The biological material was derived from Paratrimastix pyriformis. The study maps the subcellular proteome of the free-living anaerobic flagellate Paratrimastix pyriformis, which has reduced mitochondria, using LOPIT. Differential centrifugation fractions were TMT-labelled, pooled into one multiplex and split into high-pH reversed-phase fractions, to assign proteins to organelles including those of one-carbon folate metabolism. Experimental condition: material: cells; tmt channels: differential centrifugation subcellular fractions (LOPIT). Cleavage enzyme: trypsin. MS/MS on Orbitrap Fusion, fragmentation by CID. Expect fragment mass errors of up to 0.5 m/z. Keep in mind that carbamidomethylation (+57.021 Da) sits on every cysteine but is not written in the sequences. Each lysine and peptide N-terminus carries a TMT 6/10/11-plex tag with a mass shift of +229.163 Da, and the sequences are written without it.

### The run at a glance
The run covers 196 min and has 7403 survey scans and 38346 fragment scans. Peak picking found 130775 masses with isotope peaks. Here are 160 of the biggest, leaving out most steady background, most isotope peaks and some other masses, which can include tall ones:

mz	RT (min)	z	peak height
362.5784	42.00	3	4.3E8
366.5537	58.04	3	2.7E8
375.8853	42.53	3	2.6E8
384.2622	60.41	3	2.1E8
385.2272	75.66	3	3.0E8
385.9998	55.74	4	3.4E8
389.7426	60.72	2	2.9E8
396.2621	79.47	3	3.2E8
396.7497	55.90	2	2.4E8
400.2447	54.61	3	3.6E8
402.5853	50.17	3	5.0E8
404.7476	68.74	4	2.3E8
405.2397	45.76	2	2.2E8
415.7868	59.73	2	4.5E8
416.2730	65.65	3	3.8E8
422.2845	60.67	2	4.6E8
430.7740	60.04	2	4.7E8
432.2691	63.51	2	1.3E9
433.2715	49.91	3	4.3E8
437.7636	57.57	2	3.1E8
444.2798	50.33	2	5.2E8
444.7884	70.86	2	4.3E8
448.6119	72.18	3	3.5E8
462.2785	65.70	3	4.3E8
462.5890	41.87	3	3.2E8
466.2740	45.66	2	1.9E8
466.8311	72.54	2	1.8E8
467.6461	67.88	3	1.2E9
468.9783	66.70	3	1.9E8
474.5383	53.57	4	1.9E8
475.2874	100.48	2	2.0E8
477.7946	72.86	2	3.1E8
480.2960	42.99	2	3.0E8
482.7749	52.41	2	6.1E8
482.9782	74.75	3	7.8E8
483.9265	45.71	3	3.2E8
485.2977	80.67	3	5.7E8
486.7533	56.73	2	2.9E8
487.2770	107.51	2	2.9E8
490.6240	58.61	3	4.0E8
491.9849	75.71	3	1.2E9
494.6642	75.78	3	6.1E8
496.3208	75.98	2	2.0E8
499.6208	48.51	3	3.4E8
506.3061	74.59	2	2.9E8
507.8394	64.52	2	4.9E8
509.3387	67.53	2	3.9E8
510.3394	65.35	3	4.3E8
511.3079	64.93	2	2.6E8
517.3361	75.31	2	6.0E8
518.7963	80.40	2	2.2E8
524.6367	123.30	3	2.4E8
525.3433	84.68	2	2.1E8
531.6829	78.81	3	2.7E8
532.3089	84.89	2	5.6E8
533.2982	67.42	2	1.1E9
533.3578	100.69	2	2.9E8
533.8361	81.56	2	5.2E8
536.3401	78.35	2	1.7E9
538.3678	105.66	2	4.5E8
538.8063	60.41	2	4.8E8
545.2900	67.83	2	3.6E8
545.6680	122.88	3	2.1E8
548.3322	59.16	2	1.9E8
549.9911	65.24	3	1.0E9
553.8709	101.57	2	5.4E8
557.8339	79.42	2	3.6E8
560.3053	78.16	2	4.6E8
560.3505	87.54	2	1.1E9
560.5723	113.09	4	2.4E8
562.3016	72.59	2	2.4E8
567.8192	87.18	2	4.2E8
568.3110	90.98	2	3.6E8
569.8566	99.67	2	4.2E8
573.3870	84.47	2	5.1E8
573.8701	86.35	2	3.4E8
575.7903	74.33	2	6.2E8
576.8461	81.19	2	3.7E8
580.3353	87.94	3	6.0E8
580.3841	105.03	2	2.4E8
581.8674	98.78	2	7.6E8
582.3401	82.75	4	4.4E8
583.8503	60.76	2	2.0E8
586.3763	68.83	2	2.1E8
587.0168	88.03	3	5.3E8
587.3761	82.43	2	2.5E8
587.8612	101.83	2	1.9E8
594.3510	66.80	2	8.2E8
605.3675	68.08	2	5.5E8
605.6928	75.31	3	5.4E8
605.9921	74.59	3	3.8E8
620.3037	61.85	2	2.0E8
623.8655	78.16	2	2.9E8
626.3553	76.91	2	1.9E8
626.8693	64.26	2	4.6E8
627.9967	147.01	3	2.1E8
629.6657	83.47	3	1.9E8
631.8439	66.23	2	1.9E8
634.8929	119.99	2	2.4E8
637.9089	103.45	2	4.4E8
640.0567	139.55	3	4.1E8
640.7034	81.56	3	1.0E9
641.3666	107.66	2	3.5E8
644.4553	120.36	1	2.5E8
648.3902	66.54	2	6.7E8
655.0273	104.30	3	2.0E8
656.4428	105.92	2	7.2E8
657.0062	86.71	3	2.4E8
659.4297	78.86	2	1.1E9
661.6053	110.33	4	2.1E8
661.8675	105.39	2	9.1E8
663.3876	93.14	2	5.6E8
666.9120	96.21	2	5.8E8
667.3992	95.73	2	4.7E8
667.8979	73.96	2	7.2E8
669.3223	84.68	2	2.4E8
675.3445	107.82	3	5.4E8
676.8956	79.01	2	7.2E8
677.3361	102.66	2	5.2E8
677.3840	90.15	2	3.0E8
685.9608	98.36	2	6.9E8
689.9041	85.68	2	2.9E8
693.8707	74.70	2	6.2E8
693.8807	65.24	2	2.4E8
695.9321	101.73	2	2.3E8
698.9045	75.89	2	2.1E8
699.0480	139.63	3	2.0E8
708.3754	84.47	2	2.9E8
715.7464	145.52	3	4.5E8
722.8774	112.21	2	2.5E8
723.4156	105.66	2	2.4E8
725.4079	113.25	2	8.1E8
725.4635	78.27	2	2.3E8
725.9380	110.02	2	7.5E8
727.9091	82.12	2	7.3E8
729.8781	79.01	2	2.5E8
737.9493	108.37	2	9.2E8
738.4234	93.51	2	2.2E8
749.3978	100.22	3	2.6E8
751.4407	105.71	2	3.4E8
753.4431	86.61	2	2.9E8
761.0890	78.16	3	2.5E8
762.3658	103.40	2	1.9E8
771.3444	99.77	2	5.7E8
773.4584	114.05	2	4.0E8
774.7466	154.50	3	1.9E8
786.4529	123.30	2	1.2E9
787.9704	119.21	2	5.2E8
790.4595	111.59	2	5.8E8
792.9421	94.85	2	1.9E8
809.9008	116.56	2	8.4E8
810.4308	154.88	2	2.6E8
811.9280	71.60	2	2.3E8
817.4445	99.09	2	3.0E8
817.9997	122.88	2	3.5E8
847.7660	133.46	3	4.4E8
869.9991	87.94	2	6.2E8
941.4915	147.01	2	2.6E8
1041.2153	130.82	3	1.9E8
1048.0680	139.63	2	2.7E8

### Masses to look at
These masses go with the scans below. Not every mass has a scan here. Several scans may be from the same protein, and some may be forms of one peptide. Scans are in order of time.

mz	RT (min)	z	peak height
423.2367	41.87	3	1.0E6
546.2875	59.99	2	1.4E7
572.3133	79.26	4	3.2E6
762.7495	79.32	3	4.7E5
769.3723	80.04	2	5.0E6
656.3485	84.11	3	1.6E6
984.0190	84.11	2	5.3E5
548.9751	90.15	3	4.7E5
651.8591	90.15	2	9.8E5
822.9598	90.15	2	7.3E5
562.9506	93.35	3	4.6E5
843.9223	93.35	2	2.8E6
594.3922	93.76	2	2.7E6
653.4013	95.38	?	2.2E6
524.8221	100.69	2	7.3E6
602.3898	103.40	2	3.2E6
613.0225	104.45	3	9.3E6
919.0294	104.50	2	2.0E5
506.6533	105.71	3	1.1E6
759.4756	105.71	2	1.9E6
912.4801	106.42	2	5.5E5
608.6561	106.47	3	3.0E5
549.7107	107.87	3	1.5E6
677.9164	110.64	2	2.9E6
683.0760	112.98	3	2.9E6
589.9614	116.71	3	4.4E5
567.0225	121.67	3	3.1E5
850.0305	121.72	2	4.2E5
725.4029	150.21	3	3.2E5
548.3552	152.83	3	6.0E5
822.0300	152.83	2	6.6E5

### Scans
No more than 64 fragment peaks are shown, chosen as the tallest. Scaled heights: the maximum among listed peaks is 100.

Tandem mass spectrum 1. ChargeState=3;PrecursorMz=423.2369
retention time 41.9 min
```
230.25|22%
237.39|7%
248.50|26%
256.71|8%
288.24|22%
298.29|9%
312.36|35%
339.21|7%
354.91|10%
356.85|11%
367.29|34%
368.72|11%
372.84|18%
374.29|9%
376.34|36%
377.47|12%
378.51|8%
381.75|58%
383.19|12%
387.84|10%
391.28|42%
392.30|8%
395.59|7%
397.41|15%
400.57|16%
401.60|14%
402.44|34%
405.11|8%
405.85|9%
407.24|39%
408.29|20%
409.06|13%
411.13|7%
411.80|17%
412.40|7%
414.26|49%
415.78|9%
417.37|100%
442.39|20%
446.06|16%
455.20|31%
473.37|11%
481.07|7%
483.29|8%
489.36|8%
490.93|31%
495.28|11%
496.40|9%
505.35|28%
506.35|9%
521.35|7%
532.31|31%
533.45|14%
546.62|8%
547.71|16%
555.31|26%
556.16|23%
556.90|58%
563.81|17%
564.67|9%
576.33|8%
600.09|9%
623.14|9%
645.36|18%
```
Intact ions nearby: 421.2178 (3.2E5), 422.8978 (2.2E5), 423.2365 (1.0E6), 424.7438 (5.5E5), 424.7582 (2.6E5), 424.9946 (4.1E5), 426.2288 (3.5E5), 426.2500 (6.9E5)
Best hit: HQQIDELR
Probability correct: 98%
Close rivals: none
Fragment annotation:
* 288.24 = y2
* 532.31 = y4
* 645.36 = y5
* 367.29 = b1
* 495.28 = b2
* 312.36 = b3 2+
* 368.72 = b4 2+
* 490.93 = b6 2+
* 339.21 = a1
* 533.45 = y4 13C

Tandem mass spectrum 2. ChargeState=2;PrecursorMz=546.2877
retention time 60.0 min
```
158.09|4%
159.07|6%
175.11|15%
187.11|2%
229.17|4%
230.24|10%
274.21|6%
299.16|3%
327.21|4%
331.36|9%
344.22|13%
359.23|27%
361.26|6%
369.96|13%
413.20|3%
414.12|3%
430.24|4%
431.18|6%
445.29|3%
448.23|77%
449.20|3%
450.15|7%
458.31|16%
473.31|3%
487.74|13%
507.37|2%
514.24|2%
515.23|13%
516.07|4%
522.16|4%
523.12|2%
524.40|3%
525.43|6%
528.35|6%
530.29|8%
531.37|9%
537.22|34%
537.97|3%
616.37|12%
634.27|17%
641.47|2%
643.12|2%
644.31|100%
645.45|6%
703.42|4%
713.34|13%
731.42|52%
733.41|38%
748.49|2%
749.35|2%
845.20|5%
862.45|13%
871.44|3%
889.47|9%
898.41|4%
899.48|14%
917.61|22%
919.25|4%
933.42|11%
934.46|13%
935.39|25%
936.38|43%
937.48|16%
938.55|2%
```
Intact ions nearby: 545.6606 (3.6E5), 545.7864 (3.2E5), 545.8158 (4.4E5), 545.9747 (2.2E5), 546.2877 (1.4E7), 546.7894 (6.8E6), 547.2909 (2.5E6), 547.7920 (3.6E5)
Best hit: EVGESWR
Probability correct: 99%
Close rivals: none
Fragment annotation:
* 175.11 = y1
* 361.26 = y2
* 448.23 = y3
* 634.27 = y5
* 733.41 = y6
* 359.23 = b1
* 458.31 = b2
* 515.23 = b3
* 644.31 = b4
* 731.42 = b5
* 917.61 = b6
* 158.09 = y1-NH3
* 344.22 = y2-NH3
* 431.18 = y3-NH3
* 713.34 = b5-H2O
* 899.48 = b6-H2O
* 331.36 = a1
* 703.42 = a5
* 889.47 = a6
* 616.37 = a4 or y5-H2O
* 537.22 = precursor-H2O 2+
* 159.07 = imm W
* 449.20 = y3 13C
* 516.07 = b3 13C
* 645.45 = b4 13C

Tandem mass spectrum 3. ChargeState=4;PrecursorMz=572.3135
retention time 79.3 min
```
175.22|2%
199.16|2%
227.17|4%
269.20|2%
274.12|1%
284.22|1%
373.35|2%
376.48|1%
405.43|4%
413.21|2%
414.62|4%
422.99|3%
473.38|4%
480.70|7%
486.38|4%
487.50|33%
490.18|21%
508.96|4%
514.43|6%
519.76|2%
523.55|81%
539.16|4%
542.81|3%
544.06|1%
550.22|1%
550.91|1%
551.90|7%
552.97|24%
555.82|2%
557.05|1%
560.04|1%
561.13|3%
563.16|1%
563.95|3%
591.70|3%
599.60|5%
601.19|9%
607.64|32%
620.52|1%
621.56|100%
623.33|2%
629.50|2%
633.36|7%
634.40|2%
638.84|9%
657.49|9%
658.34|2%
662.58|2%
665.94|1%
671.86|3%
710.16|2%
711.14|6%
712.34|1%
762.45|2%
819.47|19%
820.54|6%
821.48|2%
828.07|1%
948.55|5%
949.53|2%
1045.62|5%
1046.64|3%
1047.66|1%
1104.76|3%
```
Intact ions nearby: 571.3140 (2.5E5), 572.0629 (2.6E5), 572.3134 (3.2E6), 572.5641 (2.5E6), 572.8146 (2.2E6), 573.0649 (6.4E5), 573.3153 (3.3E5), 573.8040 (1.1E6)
Best hit: KQEEMHPEGEFLVVR
Probability correct: 99%
Close rivals: none
Fragment annotation:
* 373.35 = y3
* 486.38 = y4
* 633.36 = y5
* 819.47 = y7
* 948.55 = y8
* 1045.62 = y9
* 523.55 = y9 2+
* 657.49 = y11 2+
* 422.99 = b3 2+
* 487.50 = b4 2+
* 1104.76 = b5
* 552.97 = b5 2+
* 621.56 = b6 2+
* 490.18 = b8 3+
* 601.19 = b11 3+
* 638.84 = b12 3+
* 514.43 = y9-H2O 2+
* 634.40 = y5 13C
* 820.54 = y7 13C
* 949.53 = y8 13C
* 1046.64 = y9 13C

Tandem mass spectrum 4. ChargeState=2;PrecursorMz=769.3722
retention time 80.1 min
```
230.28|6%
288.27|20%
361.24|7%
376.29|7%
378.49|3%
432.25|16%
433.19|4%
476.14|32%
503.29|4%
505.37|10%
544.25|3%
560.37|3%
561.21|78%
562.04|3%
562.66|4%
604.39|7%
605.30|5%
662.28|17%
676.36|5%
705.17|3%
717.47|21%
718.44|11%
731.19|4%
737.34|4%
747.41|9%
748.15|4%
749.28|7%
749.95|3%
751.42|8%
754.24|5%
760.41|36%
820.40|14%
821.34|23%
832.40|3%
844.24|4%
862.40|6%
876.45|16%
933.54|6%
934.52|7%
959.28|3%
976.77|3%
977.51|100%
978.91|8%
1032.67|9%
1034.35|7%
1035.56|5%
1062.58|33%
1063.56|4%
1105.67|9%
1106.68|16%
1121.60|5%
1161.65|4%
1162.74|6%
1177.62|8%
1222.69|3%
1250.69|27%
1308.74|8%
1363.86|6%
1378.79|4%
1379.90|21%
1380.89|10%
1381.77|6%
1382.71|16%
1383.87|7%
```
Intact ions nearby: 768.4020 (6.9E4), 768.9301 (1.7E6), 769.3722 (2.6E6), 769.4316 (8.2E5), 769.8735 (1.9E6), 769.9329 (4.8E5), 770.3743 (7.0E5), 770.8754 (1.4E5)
Best hit: MDGESLDGSEIR
Probability correct: 99%
Close rivals: none
Fragment annotation:
* 288.27 = y2
* 561.21 = y5
* 676.36 = y6
* 876.45 = y8
* 503.29 = y9 2+
* 1062.58 = y10
* 1177.62 = y11
* 361.24 = b1
* 476.14 = b2
* 662.28 = b4
* 749.28 = b5
* 862.40 = b6
* 977.51 = b7
* 1034.35 = b8
* 1121.60 = b9
* 1250.69 = b10
* 1363.86 = b11
* 544.25 = y5-NH3
* 505.37 = a3
* 1222.69 = a10
* 760.41 = precursor-H2O 2+
* 562.04 = y5 13C
* 1063.56 = y10 13C

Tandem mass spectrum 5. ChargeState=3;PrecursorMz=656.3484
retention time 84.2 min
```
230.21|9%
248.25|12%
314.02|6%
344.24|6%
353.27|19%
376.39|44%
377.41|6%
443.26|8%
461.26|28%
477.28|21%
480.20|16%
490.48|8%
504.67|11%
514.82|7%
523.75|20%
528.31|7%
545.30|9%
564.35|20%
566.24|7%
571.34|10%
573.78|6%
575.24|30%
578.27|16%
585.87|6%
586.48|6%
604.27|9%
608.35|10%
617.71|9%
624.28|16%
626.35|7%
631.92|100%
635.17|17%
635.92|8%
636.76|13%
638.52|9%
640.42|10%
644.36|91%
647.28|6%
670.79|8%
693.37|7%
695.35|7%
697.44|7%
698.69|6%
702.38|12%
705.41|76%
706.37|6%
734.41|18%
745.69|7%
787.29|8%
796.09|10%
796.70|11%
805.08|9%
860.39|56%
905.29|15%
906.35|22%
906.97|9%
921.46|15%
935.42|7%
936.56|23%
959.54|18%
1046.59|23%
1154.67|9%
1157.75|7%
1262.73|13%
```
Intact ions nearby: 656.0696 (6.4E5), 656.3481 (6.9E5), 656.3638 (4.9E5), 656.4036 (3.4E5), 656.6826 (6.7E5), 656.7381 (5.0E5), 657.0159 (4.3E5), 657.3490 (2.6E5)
Best hit: LNNPQYSPEMSTK
Probability correct: 99%
Close rivals: none
Fragment annotation:
* 376.39 = y1
* 477.28 = y2
* 564.35 = y3
* 695.35 = y4
* 921.46 = y6
* 461.26 = y6 2+
* 504.67 = y7 2+
* 586.48 = y8 2+
* 571.34 = b3
* 959.54 = b6
* 480.20 = b6 2+
* 1046.59 = b7
* 523.75 = b7 2+
* 636.76 = b9 2+
* 702.38 = b10 2+
* 796.70 = b12 2+
* 514.82 = b7-H2O 2+
* 693.37 = b10-H2O 2+
* 640.42 = a4
* 377.41 = y1 13C

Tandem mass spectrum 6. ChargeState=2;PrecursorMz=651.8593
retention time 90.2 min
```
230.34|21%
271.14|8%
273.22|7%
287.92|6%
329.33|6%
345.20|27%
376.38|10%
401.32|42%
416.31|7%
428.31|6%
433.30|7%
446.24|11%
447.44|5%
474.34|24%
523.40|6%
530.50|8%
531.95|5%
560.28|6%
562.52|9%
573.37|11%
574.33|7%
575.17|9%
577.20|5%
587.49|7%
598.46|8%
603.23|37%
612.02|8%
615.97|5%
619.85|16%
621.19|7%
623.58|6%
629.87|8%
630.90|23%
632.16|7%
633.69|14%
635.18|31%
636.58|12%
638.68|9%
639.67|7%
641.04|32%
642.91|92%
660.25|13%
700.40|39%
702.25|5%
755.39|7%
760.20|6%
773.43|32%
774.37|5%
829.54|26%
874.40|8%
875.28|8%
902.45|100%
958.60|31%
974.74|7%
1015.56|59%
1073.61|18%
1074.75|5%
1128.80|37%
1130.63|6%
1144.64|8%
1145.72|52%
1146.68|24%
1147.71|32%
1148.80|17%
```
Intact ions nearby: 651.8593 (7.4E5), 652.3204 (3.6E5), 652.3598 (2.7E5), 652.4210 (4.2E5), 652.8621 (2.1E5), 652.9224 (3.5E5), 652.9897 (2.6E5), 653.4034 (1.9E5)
Best hit: none found

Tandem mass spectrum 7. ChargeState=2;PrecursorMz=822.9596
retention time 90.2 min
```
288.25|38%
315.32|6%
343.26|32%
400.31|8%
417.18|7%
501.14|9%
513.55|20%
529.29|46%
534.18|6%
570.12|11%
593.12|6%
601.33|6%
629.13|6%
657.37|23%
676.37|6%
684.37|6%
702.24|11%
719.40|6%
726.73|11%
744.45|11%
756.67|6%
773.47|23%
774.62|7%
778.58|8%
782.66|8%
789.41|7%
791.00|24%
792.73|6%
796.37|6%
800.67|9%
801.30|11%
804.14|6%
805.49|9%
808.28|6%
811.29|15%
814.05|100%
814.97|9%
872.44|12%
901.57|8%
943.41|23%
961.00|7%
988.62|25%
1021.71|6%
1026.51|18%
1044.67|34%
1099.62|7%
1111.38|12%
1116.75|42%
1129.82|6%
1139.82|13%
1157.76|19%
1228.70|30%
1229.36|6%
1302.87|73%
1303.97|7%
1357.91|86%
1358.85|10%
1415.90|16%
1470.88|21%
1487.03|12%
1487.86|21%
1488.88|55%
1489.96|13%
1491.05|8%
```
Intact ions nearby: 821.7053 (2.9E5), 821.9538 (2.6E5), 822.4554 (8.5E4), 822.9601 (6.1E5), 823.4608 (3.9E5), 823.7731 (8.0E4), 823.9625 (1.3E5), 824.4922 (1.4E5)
Best hit: LGEQSQATIAELR
Probability correct: 99%
Close rivals: none
Fragment annotation:
* 288.25 = y2
* 417.18 = y3
* 601.33 = y5
* 702.24 = y6
* 773.47 = y7
* 901.57 = y8
* 988.62 = y9
* 1116.75 = y10
* 1302.87 = y12
* 343.26 = b1
* 529.29 = b3
* 657.37 = b4
* 744.45 = b5
* 872.44 = b6
* 943.41 = b7
* 1044.67 = b8
* 1157.76 = b9
* 1228.70 = b10
* 1357.91 = b11
* 1470.88 = b12
* 684.37 = y6-H2O
* 756.67 = y7-NH3
* 1099.62 = y10-NH3
* 1026.51 = b8-H2O
* 1139.82 = b9-H2O
* 315.32 = a1
* 1129.82 = a9
* 814.05 = precursor-H2O 2+
* 774.62 = y7 13C
* 1303.97 = y12 13C
* 1358.85 = b11 13C

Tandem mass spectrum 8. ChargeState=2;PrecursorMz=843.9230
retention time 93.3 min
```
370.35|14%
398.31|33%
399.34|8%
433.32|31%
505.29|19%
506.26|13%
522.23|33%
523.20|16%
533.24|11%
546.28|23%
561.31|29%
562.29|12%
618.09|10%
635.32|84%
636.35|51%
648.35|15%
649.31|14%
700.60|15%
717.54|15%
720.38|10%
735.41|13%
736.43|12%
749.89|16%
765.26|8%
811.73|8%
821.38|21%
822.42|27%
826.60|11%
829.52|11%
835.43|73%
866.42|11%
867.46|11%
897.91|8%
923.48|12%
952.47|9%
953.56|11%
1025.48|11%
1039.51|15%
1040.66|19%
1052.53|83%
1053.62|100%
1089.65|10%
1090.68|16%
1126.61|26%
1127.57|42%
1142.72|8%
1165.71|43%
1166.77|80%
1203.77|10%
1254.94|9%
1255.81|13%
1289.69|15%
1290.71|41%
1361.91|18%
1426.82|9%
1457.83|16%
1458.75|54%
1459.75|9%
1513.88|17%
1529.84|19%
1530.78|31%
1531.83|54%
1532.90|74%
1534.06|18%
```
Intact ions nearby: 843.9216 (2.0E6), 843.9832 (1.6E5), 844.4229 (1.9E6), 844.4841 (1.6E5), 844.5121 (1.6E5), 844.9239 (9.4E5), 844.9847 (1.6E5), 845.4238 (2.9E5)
Best hit: PAYSSMGELPYSR
Probability correct: 99%
Close rivals: none
Fragment annotation:
* 522.23 = y4
* 635.32 = y5
* 821.38 = y7
* 952.47 = y8
* 1039.51 = y9
* 1126.61 = y10
* 1289.69 = y11
* 398.31 = b2
* 561.31 = b3
* 648.35 = b4
* 735.41 = b5
* 866.42 = b6
* 923.48 = b7
* 1052.53 = b8
* 1165.71 = b9
* 505.29 = y4-NH3
* 370.35 = a2
* 533.24 = a3
* 399.34 = b2 13C
* 562.29 = b3 13C

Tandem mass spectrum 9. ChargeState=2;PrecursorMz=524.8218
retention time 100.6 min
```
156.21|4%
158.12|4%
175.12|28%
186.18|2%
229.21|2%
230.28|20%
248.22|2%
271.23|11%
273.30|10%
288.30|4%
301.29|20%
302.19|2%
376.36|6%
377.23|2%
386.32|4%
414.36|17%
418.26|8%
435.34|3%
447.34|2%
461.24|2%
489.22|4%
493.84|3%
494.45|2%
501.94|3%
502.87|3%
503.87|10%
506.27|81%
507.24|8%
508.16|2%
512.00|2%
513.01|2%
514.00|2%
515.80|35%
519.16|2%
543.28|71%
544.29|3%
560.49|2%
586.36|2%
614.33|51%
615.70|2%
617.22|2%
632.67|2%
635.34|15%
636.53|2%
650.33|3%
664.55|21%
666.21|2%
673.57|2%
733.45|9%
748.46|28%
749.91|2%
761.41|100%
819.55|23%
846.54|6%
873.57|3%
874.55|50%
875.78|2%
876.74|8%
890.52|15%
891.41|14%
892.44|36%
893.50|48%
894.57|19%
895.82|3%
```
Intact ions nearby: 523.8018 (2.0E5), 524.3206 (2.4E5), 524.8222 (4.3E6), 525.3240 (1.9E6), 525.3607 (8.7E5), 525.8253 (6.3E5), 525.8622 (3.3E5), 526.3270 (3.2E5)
Best hit: AIEAFLR
Probability correct: 99%
Close rivals: none
Fragment annotation:
* 175.12 = y1
* 288.30 = y2
* 435.34 = y3
* 506.27 = y4
* 635.34 = y5
* 748.46 = y6
* 301.29 = b1
* 414.36 = b2
* 543.28 = b3
* 614.33 = b4
* 761.41 = b5
* 874.55 = b6
* 158.12 = y1-NH3
* 271.23 = y2-NH3
* 418.26 = y3-NH3
* 489.22 = y4-NH3
* 273.30 = a1
* 386.32 = a2
* 733.45 = a5
* 846.54 = a6
* 515.80 = precursor-H2O 2+
* 507.24 = y4 13C
* 544.29 = b3 13C
* 636.53 = y5 13C

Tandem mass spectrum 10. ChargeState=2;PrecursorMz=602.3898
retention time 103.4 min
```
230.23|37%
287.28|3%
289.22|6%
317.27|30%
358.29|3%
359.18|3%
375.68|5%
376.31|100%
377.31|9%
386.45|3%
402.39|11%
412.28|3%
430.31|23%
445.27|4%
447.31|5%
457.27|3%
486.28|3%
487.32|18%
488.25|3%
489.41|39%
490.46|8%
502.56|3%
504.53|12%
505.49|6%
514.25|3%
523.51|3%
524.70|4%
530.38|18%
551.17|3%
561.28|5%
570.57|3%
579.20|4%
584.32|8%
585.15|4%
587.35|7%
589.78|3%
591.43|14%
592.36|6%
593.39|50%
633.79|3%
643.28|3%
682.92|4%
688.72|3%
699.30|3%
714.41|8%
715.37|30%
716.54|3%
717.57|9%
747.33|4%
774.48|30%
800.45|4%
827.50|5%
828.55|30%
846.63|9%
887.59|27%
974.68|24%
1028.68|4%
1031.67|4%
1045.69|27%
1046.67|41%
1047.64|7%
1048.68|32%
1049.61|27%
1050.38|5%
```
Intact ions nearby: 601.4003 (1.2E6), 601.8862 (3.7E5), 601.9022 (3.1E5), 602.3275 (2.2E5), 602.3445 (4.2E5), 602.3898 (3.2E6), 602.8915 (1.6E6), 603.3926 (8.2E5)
Best hit: SLGDLIK
Probability correct: 55%
Close rivals: none
Fragment annotation:
* 376.31 = y1
* 489.41 = y2
* 717.57 = y4
* 774.48 = y5
* 887.59 = y6
* 317.27 = b1
* 430.31 = b2
* 487.32 = b3
* 715.37 = b5
* 828.55 = b6
* 358.29 = y1-H2O
* 412.28 = b2-H2O
* 584.32 = b4-H2O
* 289.22 = a1
* 402.39 = a2
* 593.39 = precursor-H2O 2+
* 377.31 = y1 13C
* 488.25 = b3 13C
* 490.46 = y2 13C
* 585.15 = b4-H2O 13C
* 716.54 = b5 13C

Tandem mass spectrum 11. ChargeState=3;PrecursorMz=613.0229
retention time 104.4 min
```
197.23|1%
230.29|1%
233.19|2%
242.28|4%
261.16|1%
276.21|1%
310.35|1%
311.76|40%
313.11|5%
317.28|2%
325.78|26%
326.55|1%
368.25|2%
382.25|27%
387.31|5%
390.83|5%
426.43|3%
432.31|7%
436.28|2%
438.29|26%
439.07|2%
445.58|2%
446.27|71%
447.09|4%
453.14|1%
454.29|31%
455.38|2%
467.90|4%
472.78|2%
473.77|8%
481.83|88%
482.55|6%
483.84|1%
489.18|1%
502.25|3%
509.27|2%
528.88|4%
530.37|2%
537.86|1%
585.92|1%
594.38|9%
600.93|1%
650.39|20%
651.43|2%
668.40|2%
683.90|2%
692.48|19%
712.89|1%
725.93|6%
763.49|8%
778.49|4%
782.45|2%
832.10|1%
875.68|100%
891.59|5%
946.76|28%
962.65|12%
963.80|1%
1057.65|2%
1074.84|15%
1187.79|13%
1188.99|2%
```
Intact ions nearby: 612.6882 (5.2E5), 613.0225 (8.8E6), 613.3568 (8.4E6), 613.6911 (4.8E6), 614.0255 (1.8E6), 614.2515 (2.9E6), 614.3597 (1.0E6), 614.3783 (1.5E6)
Best hit: SHPVLQAPYLDLVR
Probability correct: 99%
Close rivals: none
Fragment annotation:
* 387.31 = y3
* 778.49 = y6
* 875.68 = y7
* 438.29 = y7 2+
* 946.76 = y8
* 473.77 = y8 2+
* 1074.84 = y9
* 1187.79 = y10
* 594.38 = y10 2+
* 692.48 = y12 2+
* 317.28 = b1
* 454.29 = b2
* 650.39 = b4
* 325.78 = b4 2+
* 763.49 = b5
* 382.25 = b5 2+
* 891.59 = b6
* 446.27 = b6 2+
* 962.65 = b7
* 481.83 = b7 2+
* 530.37 = b8 2+
* 668.40 = b10 2+
* 725.93 = b11 2+
* 1057.65 = y9-NH3
* 528.88 = y9-H2O 2+
* 436.28 = b2-H2O
* 426.43 = a2
* 455.38 = b2 13C
* 651.43 = b4 13C
* 963.80 = b7 13C
* 1188.99 = y10 13C

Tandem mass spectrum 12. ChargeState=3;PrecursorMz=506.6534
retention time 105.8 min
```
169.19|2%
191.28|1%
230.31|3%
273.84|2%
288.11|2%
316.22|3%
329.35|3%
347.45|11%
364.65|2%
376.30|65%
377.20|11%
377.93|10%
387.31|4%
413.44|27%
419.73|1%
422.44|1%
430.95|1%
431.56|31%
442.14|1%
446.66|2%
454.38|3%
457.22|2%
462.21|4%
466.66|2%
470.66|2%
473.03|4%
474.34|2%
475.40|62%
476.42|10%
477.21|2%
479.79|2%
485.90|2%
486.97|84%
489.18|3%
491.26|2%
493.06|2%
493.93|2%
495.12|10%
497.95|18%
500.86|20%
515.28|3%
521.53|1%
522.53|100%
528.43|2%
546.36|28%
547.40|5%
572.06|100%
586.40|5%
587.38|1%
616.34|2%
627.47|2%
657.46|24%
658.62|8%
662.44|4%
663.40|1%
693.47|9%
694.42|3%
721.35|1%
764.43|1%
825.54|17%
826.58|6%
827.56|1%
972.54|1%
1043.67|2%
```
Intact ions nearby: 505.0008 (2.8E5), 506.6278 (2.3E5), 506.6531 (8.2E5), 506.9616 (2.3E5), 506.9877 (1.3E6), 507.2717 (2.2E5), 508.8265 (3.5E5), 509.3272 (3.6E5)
Best hit: TLAAAPAFAVK
Probability correct: 99%
Close rivals: none
Fragment annotation:
* 376.30 = y1
* 475.40 = y2
* 546.36 = y3
* 693.47 = y4
* 347.45 = y4 2+
* 431.56 = y6 2+
* 515.28 = b3
* 586.40 = b4
* 657.46 = b5
* 329.35 = b5 2+
* 377.93 = b6 2+
* 825.54 = b7
* 413.44 = b7 2+
* 972.54 = b8
* 486.97 = b8 2+
* 1043.67 = b9
* 522.53 = b9 2+
* 572.06 = b10 2+
* 500.86 = precursor-H2O 3+
* 377.20 = y1 13C
* 476.42 = y2 13C
* 547.40 = y3 13C
* 587.38 = b4 13C
* 658.62 = b5 13C
* 694.42 = y4 13C
* 826.58 = b7 13C

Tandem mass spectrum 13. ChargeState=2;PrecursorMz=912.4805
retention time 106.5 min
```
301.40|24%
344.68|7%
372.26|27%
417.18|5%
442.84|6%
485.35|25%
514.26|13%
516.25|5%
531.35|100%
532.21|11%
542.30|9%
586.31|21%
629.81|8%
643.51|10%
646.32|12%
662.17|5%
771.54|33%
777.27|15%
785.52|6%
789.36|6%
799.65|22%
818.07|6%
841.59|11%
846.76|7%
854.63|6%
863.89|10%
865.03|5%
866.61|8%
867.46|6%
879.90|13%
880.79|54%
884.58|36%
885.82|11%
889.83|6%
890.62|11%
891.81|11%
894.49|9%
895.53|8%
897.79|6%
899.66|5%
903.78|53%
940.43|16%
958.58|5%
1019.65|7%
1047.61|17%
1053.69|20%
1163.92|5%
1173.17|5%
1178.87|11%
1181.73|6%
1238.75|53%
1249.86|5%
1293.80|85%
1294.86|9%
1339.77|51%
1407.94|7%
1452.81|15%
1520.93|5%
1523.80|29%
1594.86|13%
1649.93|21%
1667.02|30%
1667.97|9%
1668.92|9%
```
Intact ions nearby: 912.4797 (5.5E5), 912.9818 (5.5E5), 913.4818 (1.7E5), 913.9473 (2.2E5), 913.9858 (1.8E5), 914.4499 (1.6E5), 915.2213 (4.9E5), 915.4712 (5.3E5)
Best hit: AALTGQLYMDNIER
Probability correct: 99%
Close rivals: none
Fragment annotation:
* 417.18 = y3
* 531.35 = y4
* 646.32 = y5
* 777.27 = y6
* 940.43 = y7
* 1053.69 = y8
* 1181.73 = y9
* 1238.75 = y10
* 1339.77 = y11
* 1452.81 = y12
* 1523.80 = y13
* 301.40 = b1
* 372.26 = b2
* 485.35 = b3
* 586.31 = b4
* 643.51 = b5
* 771.54 = b6
* 884.58 = b7
* 1047.61 = b8
* 1293.80 = b10
* 1407.94 = b11
* 1520.93 = b12
* 1649.93 = b13
* 514.26 = y4-NH3
* 866.61 = b7-H2O
* 1019.65 = a8
* 903.78 = precursor-H2O 2+
* 532.21 = y4 13C
* 867.46 = b7-H2O 13C
* 1294.86 = b10 13C

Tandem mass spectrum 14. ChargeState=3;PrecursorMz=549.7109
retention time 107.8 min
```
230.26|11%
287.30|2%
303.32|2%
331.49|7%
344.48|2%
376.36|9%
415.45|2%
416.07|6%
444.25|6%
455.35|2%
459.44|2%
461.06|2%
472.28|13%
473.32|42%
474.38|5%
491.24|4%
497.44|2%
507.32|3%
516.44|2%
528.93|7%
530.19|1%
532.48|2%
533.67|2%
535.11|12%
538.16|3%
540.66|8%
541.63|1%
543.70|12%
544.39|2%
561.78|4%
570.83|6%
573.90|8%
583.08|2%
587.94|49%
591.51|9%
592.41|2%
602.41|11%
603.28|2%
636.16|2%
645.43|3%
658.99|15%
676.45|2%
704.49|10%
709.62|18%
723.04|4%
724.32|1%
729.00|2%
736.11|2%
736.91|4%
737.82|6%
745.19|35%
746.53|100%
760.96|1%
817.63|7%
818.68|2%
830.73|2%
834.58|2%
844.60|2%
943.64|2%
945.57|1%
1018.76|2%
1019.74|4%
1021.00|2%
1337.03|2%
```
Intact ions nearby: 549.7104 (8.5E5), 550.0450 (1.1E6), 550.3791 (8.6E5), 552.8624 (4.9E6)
Best hit: TLFLLKPK
Probability correct: 99%
Close rivals: none
Fragment annotation:
* 376.36 = y1
* 473.32 = y2
* 830.73 = y3
* 416.07 = y3 2+
* 472.28 = y4 2+
* 528.93 = y5 2+
* 602.41 = y6 2+
* 658.99 = y7 2+
* 331.49 = b1
* 444.25 = b2
* 591.51 = b3
* 704.49 = b4
* 817.63 = b5
* 587.94 = b6 2+
* 455.35 = y2-H2O
* 543.70 = precursor-H2O 3+
* 474.38 = y2 13C
* 592.41 = b3 13C
* 818.68 = b5 13C

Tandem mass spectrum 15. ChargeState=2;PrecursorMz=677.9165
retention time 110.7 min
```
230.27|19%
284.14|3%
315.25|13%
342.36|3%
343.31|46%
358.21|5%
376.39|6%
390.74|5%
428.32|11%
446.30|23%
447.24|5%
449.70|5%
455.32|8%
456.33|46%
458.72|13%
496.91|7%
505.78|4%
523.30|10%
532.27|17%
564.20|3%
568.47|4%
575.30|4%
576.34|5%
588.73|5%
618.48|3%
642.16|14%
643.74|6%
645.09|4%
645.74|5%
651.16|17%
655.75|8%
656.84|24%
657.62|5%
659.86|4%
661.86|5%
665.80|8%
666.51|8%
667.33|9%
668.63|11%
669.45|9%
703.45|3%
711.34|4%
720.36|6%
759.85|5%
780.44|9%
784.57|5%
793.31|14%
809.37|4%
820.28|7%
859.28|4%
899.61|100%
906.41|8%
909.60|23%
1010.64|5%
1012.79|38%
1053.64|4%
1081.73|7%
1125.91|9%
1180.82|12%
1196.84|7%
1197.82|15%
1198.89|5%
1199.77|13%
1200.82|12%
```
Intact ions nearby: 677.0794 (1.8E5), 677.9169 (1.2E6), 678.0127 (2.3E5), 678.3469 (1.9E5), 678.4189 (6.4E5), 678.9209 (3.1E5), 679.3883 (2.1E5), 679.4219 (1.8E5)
Best hit: LLPNIETAVR
Probability correct: 99%
Close rivals: none
Fragment annotation:
* 446.30 = y4
* 575.30 = y5
* 899.61 = y8
* 1012.79 = y9
* 343.31 = b1
* 456.33 = b2
* 667.33 = b4
* 780.44 = b5
* 909.60 = b6
* 1010.64 = b7
* 1081.73 = b8
* 1180.82 = b9
* 784.57 = y7-H2O
* 315.25 = a1
* 428.32 = a2 or y4-H2O
* 447.24 = y4 13C

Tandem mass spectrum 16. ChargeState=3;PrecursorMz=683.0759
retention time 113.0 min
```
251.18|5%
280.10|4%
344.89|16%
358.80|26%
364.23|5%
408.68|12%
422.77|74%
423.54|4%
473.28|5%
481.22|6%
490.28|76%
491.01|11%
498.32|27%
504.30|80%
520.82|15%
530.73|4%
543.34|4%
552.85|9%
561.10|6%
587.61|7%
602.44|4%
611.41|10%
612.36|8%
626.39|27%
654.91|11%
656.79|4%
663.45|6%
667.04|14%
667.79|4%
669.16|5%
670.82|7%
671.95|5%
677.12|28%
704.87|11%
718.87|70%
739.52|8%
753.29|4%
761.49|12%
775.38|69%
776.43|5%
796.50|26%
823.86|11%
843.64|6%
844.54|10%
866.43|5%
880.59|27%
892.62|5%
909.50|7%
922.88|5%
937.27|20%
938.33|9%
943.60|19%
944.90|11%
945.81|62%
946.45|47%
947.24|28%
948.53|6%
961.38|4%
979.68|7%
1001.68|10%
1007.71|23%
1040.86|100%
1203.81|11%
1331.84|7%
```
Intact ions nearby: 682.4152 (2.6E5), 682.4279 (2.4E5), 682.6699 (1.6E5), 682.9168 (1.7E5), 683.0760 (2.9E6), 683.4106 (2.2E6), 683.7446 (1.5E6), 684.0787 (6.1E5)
Best hit: KEQYPFGQLPILR
Probability correct: 99%
Close rivals: none
Fragment annotation:
* 498.32 = y4
* 611.41 = y5
* 739.52 = y6
* 796.50 = y7
* 943.60 = y8
* 1040.86 = y9
* 520.82 = y9 2+
* 1203.81 = y10
* 602.44 = y10 2+
* 1331.84 = y11
* 587.61 = b1
* 358.80 = b2 2+
* 844.54 = b3
* 422.77 = b3 2+
* 1007.71 = b4
* 504.30 = b4 2+
* 552.85 = b5 2+
* 626.39 = b6 2+
* 654.91 = b7 2+
* 718.87 = b8 2+
* 775.38 = b9 2+
* 823.86 = b10 2+
* 880.59 = b11 2+
* 937.27 = b12 2+
* 979.68 = a4
* 677.12 = precursor-H2O 3+

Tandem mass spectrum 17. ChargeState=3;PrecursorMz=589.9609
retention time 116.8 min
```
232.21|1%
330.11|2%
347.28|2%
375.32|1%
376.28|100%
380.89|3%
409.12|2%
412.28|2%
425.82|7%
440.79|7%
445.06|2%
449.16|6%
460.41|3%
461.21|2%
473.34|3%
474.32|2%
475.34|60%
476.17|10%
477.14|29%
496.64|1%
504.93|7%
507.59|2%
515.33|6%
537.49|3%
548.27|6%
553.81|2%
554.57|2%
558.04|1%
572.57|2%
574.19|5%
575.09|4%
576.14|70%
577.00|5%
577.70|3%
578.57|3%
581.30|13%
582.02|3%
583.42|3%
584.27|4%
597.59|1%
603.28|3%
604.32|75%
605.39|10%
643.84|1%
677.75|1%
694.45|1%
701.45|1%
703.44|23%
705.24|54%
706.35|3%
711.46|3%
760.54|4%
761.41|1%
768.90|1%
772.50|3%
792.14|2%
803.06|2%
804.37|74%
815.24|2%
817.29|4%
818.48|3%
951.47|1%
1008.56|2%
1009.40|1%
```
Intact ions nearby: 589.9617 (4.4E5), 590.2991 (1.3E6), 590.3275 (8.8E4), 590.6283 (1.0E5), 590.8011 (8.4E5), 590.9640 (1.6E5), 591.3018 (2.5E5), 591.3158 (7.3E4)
Best hit: GMYLEGAGWNLDGR
Probability correct: 90%
Close rivals: none
Fragment annotation:
* 347.28 = y3
* 460.41 = y4
* 574.19 = y5
* 380.89 = y6 2+
* 817.29 = y7
* 473.34 = y9 2+
* 581.30 = b3
* 1008.56 = b8
* 504.93 = b8 2+
* 711.46 = b11 2+
* 330.11 = y3-NH3
* 818.48 = y7 13C
* 1009.40 = b8 13C

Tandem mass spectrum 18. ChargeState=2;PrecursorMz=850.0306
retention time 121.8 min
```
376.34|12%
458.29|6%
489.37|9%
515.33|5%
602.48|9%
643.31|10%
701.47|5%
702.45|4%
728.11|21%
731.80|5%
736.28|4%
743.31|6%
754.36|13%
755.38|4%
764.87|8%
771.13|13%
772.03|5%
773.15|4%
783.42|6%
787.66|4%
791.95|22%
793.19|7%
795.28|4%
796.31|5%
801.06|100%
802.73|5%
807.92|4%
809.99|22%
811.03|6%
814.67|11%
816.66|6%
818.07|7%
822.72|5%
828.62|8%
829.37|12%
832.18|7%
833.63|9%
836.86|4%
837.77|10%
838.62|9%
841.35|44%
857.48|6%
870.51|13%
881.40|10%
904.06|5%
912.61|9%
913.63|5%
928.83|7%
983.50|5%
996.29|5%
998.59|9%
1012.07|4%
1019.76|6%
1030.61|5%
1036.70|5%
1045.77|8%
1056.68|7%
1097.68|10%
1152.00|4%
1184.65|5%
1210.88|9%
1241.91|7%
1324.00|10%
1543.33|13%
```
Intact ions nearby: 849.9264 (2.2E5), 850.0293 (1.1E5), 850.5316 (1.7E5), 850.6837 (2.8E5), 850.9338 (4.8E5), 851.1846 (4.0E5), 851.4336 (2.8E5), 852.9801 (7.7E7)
Best hit: DLGQQVQVLLK
Probability correct: 99%
Close rivals: none
Fragment annotation:
* 376.34 = y1
* 489.37 = y2
* 602.48 = y3
* 701.47 = y4
* 1056.68 = y7
* 1184.65 = y8
* 1241.91 = y9
* 458.29 = b2
* 515.33 = b3
* 643.31 = b4
* 870.51 = b6
* 998.59 = b7
* 1097.68 = b8
* 1210.88 = b9
* 754.36 = b5-NH3
* 841.35 = precursor-H2O 2+
* 755.38 = b5-NH3 13C

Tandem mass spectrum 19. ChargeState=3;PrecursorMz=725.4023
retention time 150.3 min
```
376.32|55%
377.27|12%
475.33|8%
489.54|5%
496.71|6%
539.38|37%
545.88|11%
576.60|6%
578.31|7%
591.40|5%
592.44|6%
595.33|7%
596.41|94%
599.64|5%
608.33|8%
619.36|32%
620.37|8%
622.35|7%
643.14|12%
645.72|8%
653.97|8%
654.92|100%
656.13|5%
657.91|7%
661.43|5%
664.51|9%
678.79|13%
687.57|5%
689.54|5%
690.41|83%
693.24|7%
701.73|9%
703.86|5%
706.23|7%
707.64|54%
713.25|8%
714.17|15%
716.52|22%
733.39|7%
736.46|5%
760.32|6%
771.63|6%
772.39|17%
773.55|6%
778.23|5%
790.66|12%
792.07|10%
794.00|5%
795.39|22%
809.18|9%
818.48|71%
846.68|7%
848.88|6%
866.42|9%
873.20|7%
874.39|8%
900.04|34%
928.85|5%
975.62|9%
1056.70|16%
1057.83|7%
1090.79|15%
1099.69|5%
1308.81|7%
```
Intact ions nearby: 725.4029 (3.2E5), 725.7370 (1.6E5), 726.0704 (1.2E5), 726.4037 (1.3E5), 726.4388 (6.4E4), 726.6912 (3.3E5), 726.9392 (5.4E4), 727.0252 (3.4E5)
Best hit: FSGVLLEDFAAAQGYK
Probability correct: 99%
Close rivals: none
Fragment annotation:
* 376.32 = y1
* 539.38 = y2
* 596.41 = y3
* 795.39 = y5
* 866.42 = y6
* 733.39 = b5
* 846.68 = b6
* 975.62 = b7
* 1090.79 = b8
* 545.88 = b8 2+
* 619.36 = b9 2+
* 1308.81 = b10
* 654.92 = b10 2+
* 690.41 = b11 2+
* 818.48 = b14 2+
* 591.40 = y9-H2O 2+

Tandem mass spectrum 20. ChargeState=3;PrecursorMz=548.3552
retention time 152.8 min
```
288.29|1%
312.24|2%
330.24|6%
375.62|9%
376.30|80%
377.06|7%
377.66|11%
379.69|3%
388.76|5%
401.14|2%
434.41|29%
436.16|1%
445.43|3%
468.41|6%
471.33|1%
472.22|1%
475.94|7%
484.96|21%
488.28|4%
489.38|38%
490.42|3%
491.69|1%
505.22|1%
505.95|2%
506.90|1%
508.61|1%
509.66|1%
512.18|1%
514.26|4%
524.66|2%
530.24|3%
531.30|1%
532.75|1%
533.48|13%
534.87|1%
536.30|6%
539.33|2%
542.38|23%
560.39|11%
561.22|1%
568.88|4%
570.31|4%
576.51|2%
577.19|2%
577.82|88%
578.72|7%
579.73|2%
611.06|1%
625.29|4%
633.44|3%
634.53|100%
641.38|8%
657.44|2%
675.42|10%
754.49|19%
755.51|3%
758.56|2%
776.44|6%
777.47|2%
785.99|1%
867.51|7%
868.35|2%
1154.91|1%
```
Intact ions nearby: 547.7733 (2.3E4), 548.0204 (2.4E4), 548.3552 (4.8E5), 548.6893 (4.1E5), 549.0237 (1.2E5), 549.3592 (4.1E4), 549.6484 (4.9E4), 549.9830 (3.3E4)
Best hit: QLVAILTDALK
Probability correct: 99%
Close rivals: none
Fragment annotation:
* 376.30 = y1
* 489.38 = y2
* 560.39 = y3
* 675.42 = y4
* 776.44 = y5
* 388.76 = y5 2+
* 445.43 = y6 2+
* 570.31 = b3
* 641.38 = b4
* 754.49 = b5
* 377.66 = b5 2+
* 867.51 = b6
* 434.41 = b6 2+
* 484.96 = b7 2+
* 577.82 = b9 2+
* 634.53 = b10 2+
* 379.69 = y5-H2O 2+
* 475.94 = b7-H2O 2+
* 533.48 = b8-H2O 2+
* 568.88 = b9-H2O 2+
* 330.24 = a1
* 490.42 = y2 13C
* 561.22 = y3 13C
* 755.51 = b5 13C
* 777.47 = y5 13C
* 868.35 = b6 13C

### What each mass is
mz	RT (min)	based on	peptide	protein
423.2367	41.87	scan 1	HQQIDELR	Uncharacterized protein (A0ABQ8UN09)
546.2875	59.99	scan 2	EVGESWR	Serine/arginine-rich splicing factor 4 (A0ABQ8U5N9)
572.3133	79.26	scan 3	KQEEMHPEGEFLVVR	Ankyrin repeat protein (A0ABQ8UXB8)
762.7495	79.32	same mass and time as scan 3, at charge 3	KQEEMHPEGEFLVVR	Ankyrin repeat protein (A0ABQ8UXB8)
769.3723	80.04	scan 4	MDGESLDGSEIR	Serine/arginine-rich splicing factor 4 (A0ABQ8U5N9)
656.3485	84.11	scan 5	LNNPQYSPEMSTK	Dynein-1-beta heavy chain (A0ABQ8UCW4)
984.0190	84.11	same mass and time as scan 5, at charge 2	LNNPQYSPEMSTK	Dynein-1-beta heavy chain (A0ABQ8UCW4)
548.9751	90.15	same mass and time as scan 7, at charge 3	LGEQSQATIAELR	Nucleoprotein TPR (A0ABQ8UKC9)
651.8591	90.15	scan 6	unknown	-
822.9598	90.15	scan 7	LGEQSQATIAELR	Nucleoprotein TPR (A0ABQ8UKC9)
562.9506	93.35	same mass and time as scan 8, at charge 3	PAYSSMGELPYSR	Ankyrin repeat protein (A0ABQ8UXB8)
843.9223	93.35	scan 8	PAYSSMGELPYSR	Ankyrin repeat protein (A0ABQ8UXB8)
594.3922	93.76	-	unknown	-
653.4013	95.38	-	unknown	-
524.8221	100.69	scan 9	AIEAFLR	Ankyrin repeat protein (A0ABQ8UXB8)
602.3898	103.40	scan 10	SLGDLIK (uncertain)	Dynein-1-beta heavy chain (A0ABQ8UCW4), if the peptide is right
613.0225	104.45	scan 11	SHPVLQAPYLDLVR	Ankyrin repeat protein (A0ABQ8UXB8)
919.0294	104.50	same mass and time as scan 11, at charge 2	SHPVLQAPYLDLVR	Ankyrin repeat protein (A0ABQ8UXB8)
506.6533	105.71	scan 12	TLAAAPAFAVK	Ankyrin repeat protein (A0ABQ8UXB8)
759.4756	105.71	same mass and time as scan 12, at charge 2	TLAAAPAFAVK	Ankyrin repeat protein (A0ABQ8UXB8)
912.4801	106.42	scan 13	AALTGQLYMDNIER	Uncharacterized protein (A0ABQ8UN09)
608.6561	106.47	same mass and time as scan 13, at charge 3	AALTGQLYMDNIER	Uncharacterized protein (A0ABQ8UN09)
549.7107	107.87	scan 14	TLFLLKPK	Ankyrin repeat protein (A0ABQ8UXB8)
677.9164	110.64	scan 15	LLPNIETAVR	Dynein-1-beta heavy chain (A0ABQ8UCW4)
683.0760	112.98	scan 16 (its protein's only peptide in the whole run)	KEQYPFGQLPILR	Glutathione S-transferase 1 (A0ABQ8UQQ1) (rests on one peptide)
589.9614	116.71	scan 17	GMYLEGAGWNLDGR	Dynein-1-beta heavy chain (A0ABQ8UCW4)
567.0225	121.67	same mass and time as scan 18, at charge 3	DLGQQVQVLLK	Nucleoprotein TPR (A0ABQ8UKC9)
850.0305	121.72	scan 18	DLGQQVQVLLK	Nucleoprotein TPR (A0ABQ8UKC9)
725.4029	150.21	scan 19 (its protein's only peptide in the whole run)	FSGVLLEDFAAAQGYK	Uncharacterized protein (A0ABQ8UAM5) (rests on one peptide)
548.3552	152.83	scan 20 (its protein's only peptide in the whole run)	QLVAILTDALK	Exosome complex component RRP45B (A0ABQ8URL1) (rests on one peptide)
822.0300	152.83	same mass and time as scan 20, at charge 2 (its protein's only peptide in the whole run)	QLVAILTDALK	Exosome complex component RRP45B (A0ABQ8URL1) (rests on one peptide)

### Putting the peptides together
- Scans 1 and 13: 2 peptides of Uncharacterized protein (PAPYR_3203, A0ABQ8UN09). These scans cover residues 599-606 and 853-866 of its 1014 residues.
- Scans 2 and 4: 2 peptides of Serine/arginine-rich splicing factor 4 (PAPYR_10565, A0ABQ8U5N9). These scans cover residues 152-163 and 166-172 of its 347 residues.
- Scans 3, 8, 9, 11, 12 and 14: 6 peptides of Ankyrin repeat protein (PAPYR_1403, A0ABQ8UXB8). These scans cover residues 198-211, 321-327, 329-343, 451-471 and 797-807 of its 852 residues.
- Scans 5, 15 and 17: 3 peptides of Dynein-1-beta heavy chain (PAPYR_7517, A0ABQ8UCW4). These scans cover residues 20-29, 85-97 and 943-956 of its 1044 residues. Scan 10 may belong here too.
- Scans 7 and 18: 2 peptides of Nucleoprotein TPR (PAPYR_4421, A0ABQ8UKC9). These scans cover residues 267-279 and 466-476 of its 2478 residues.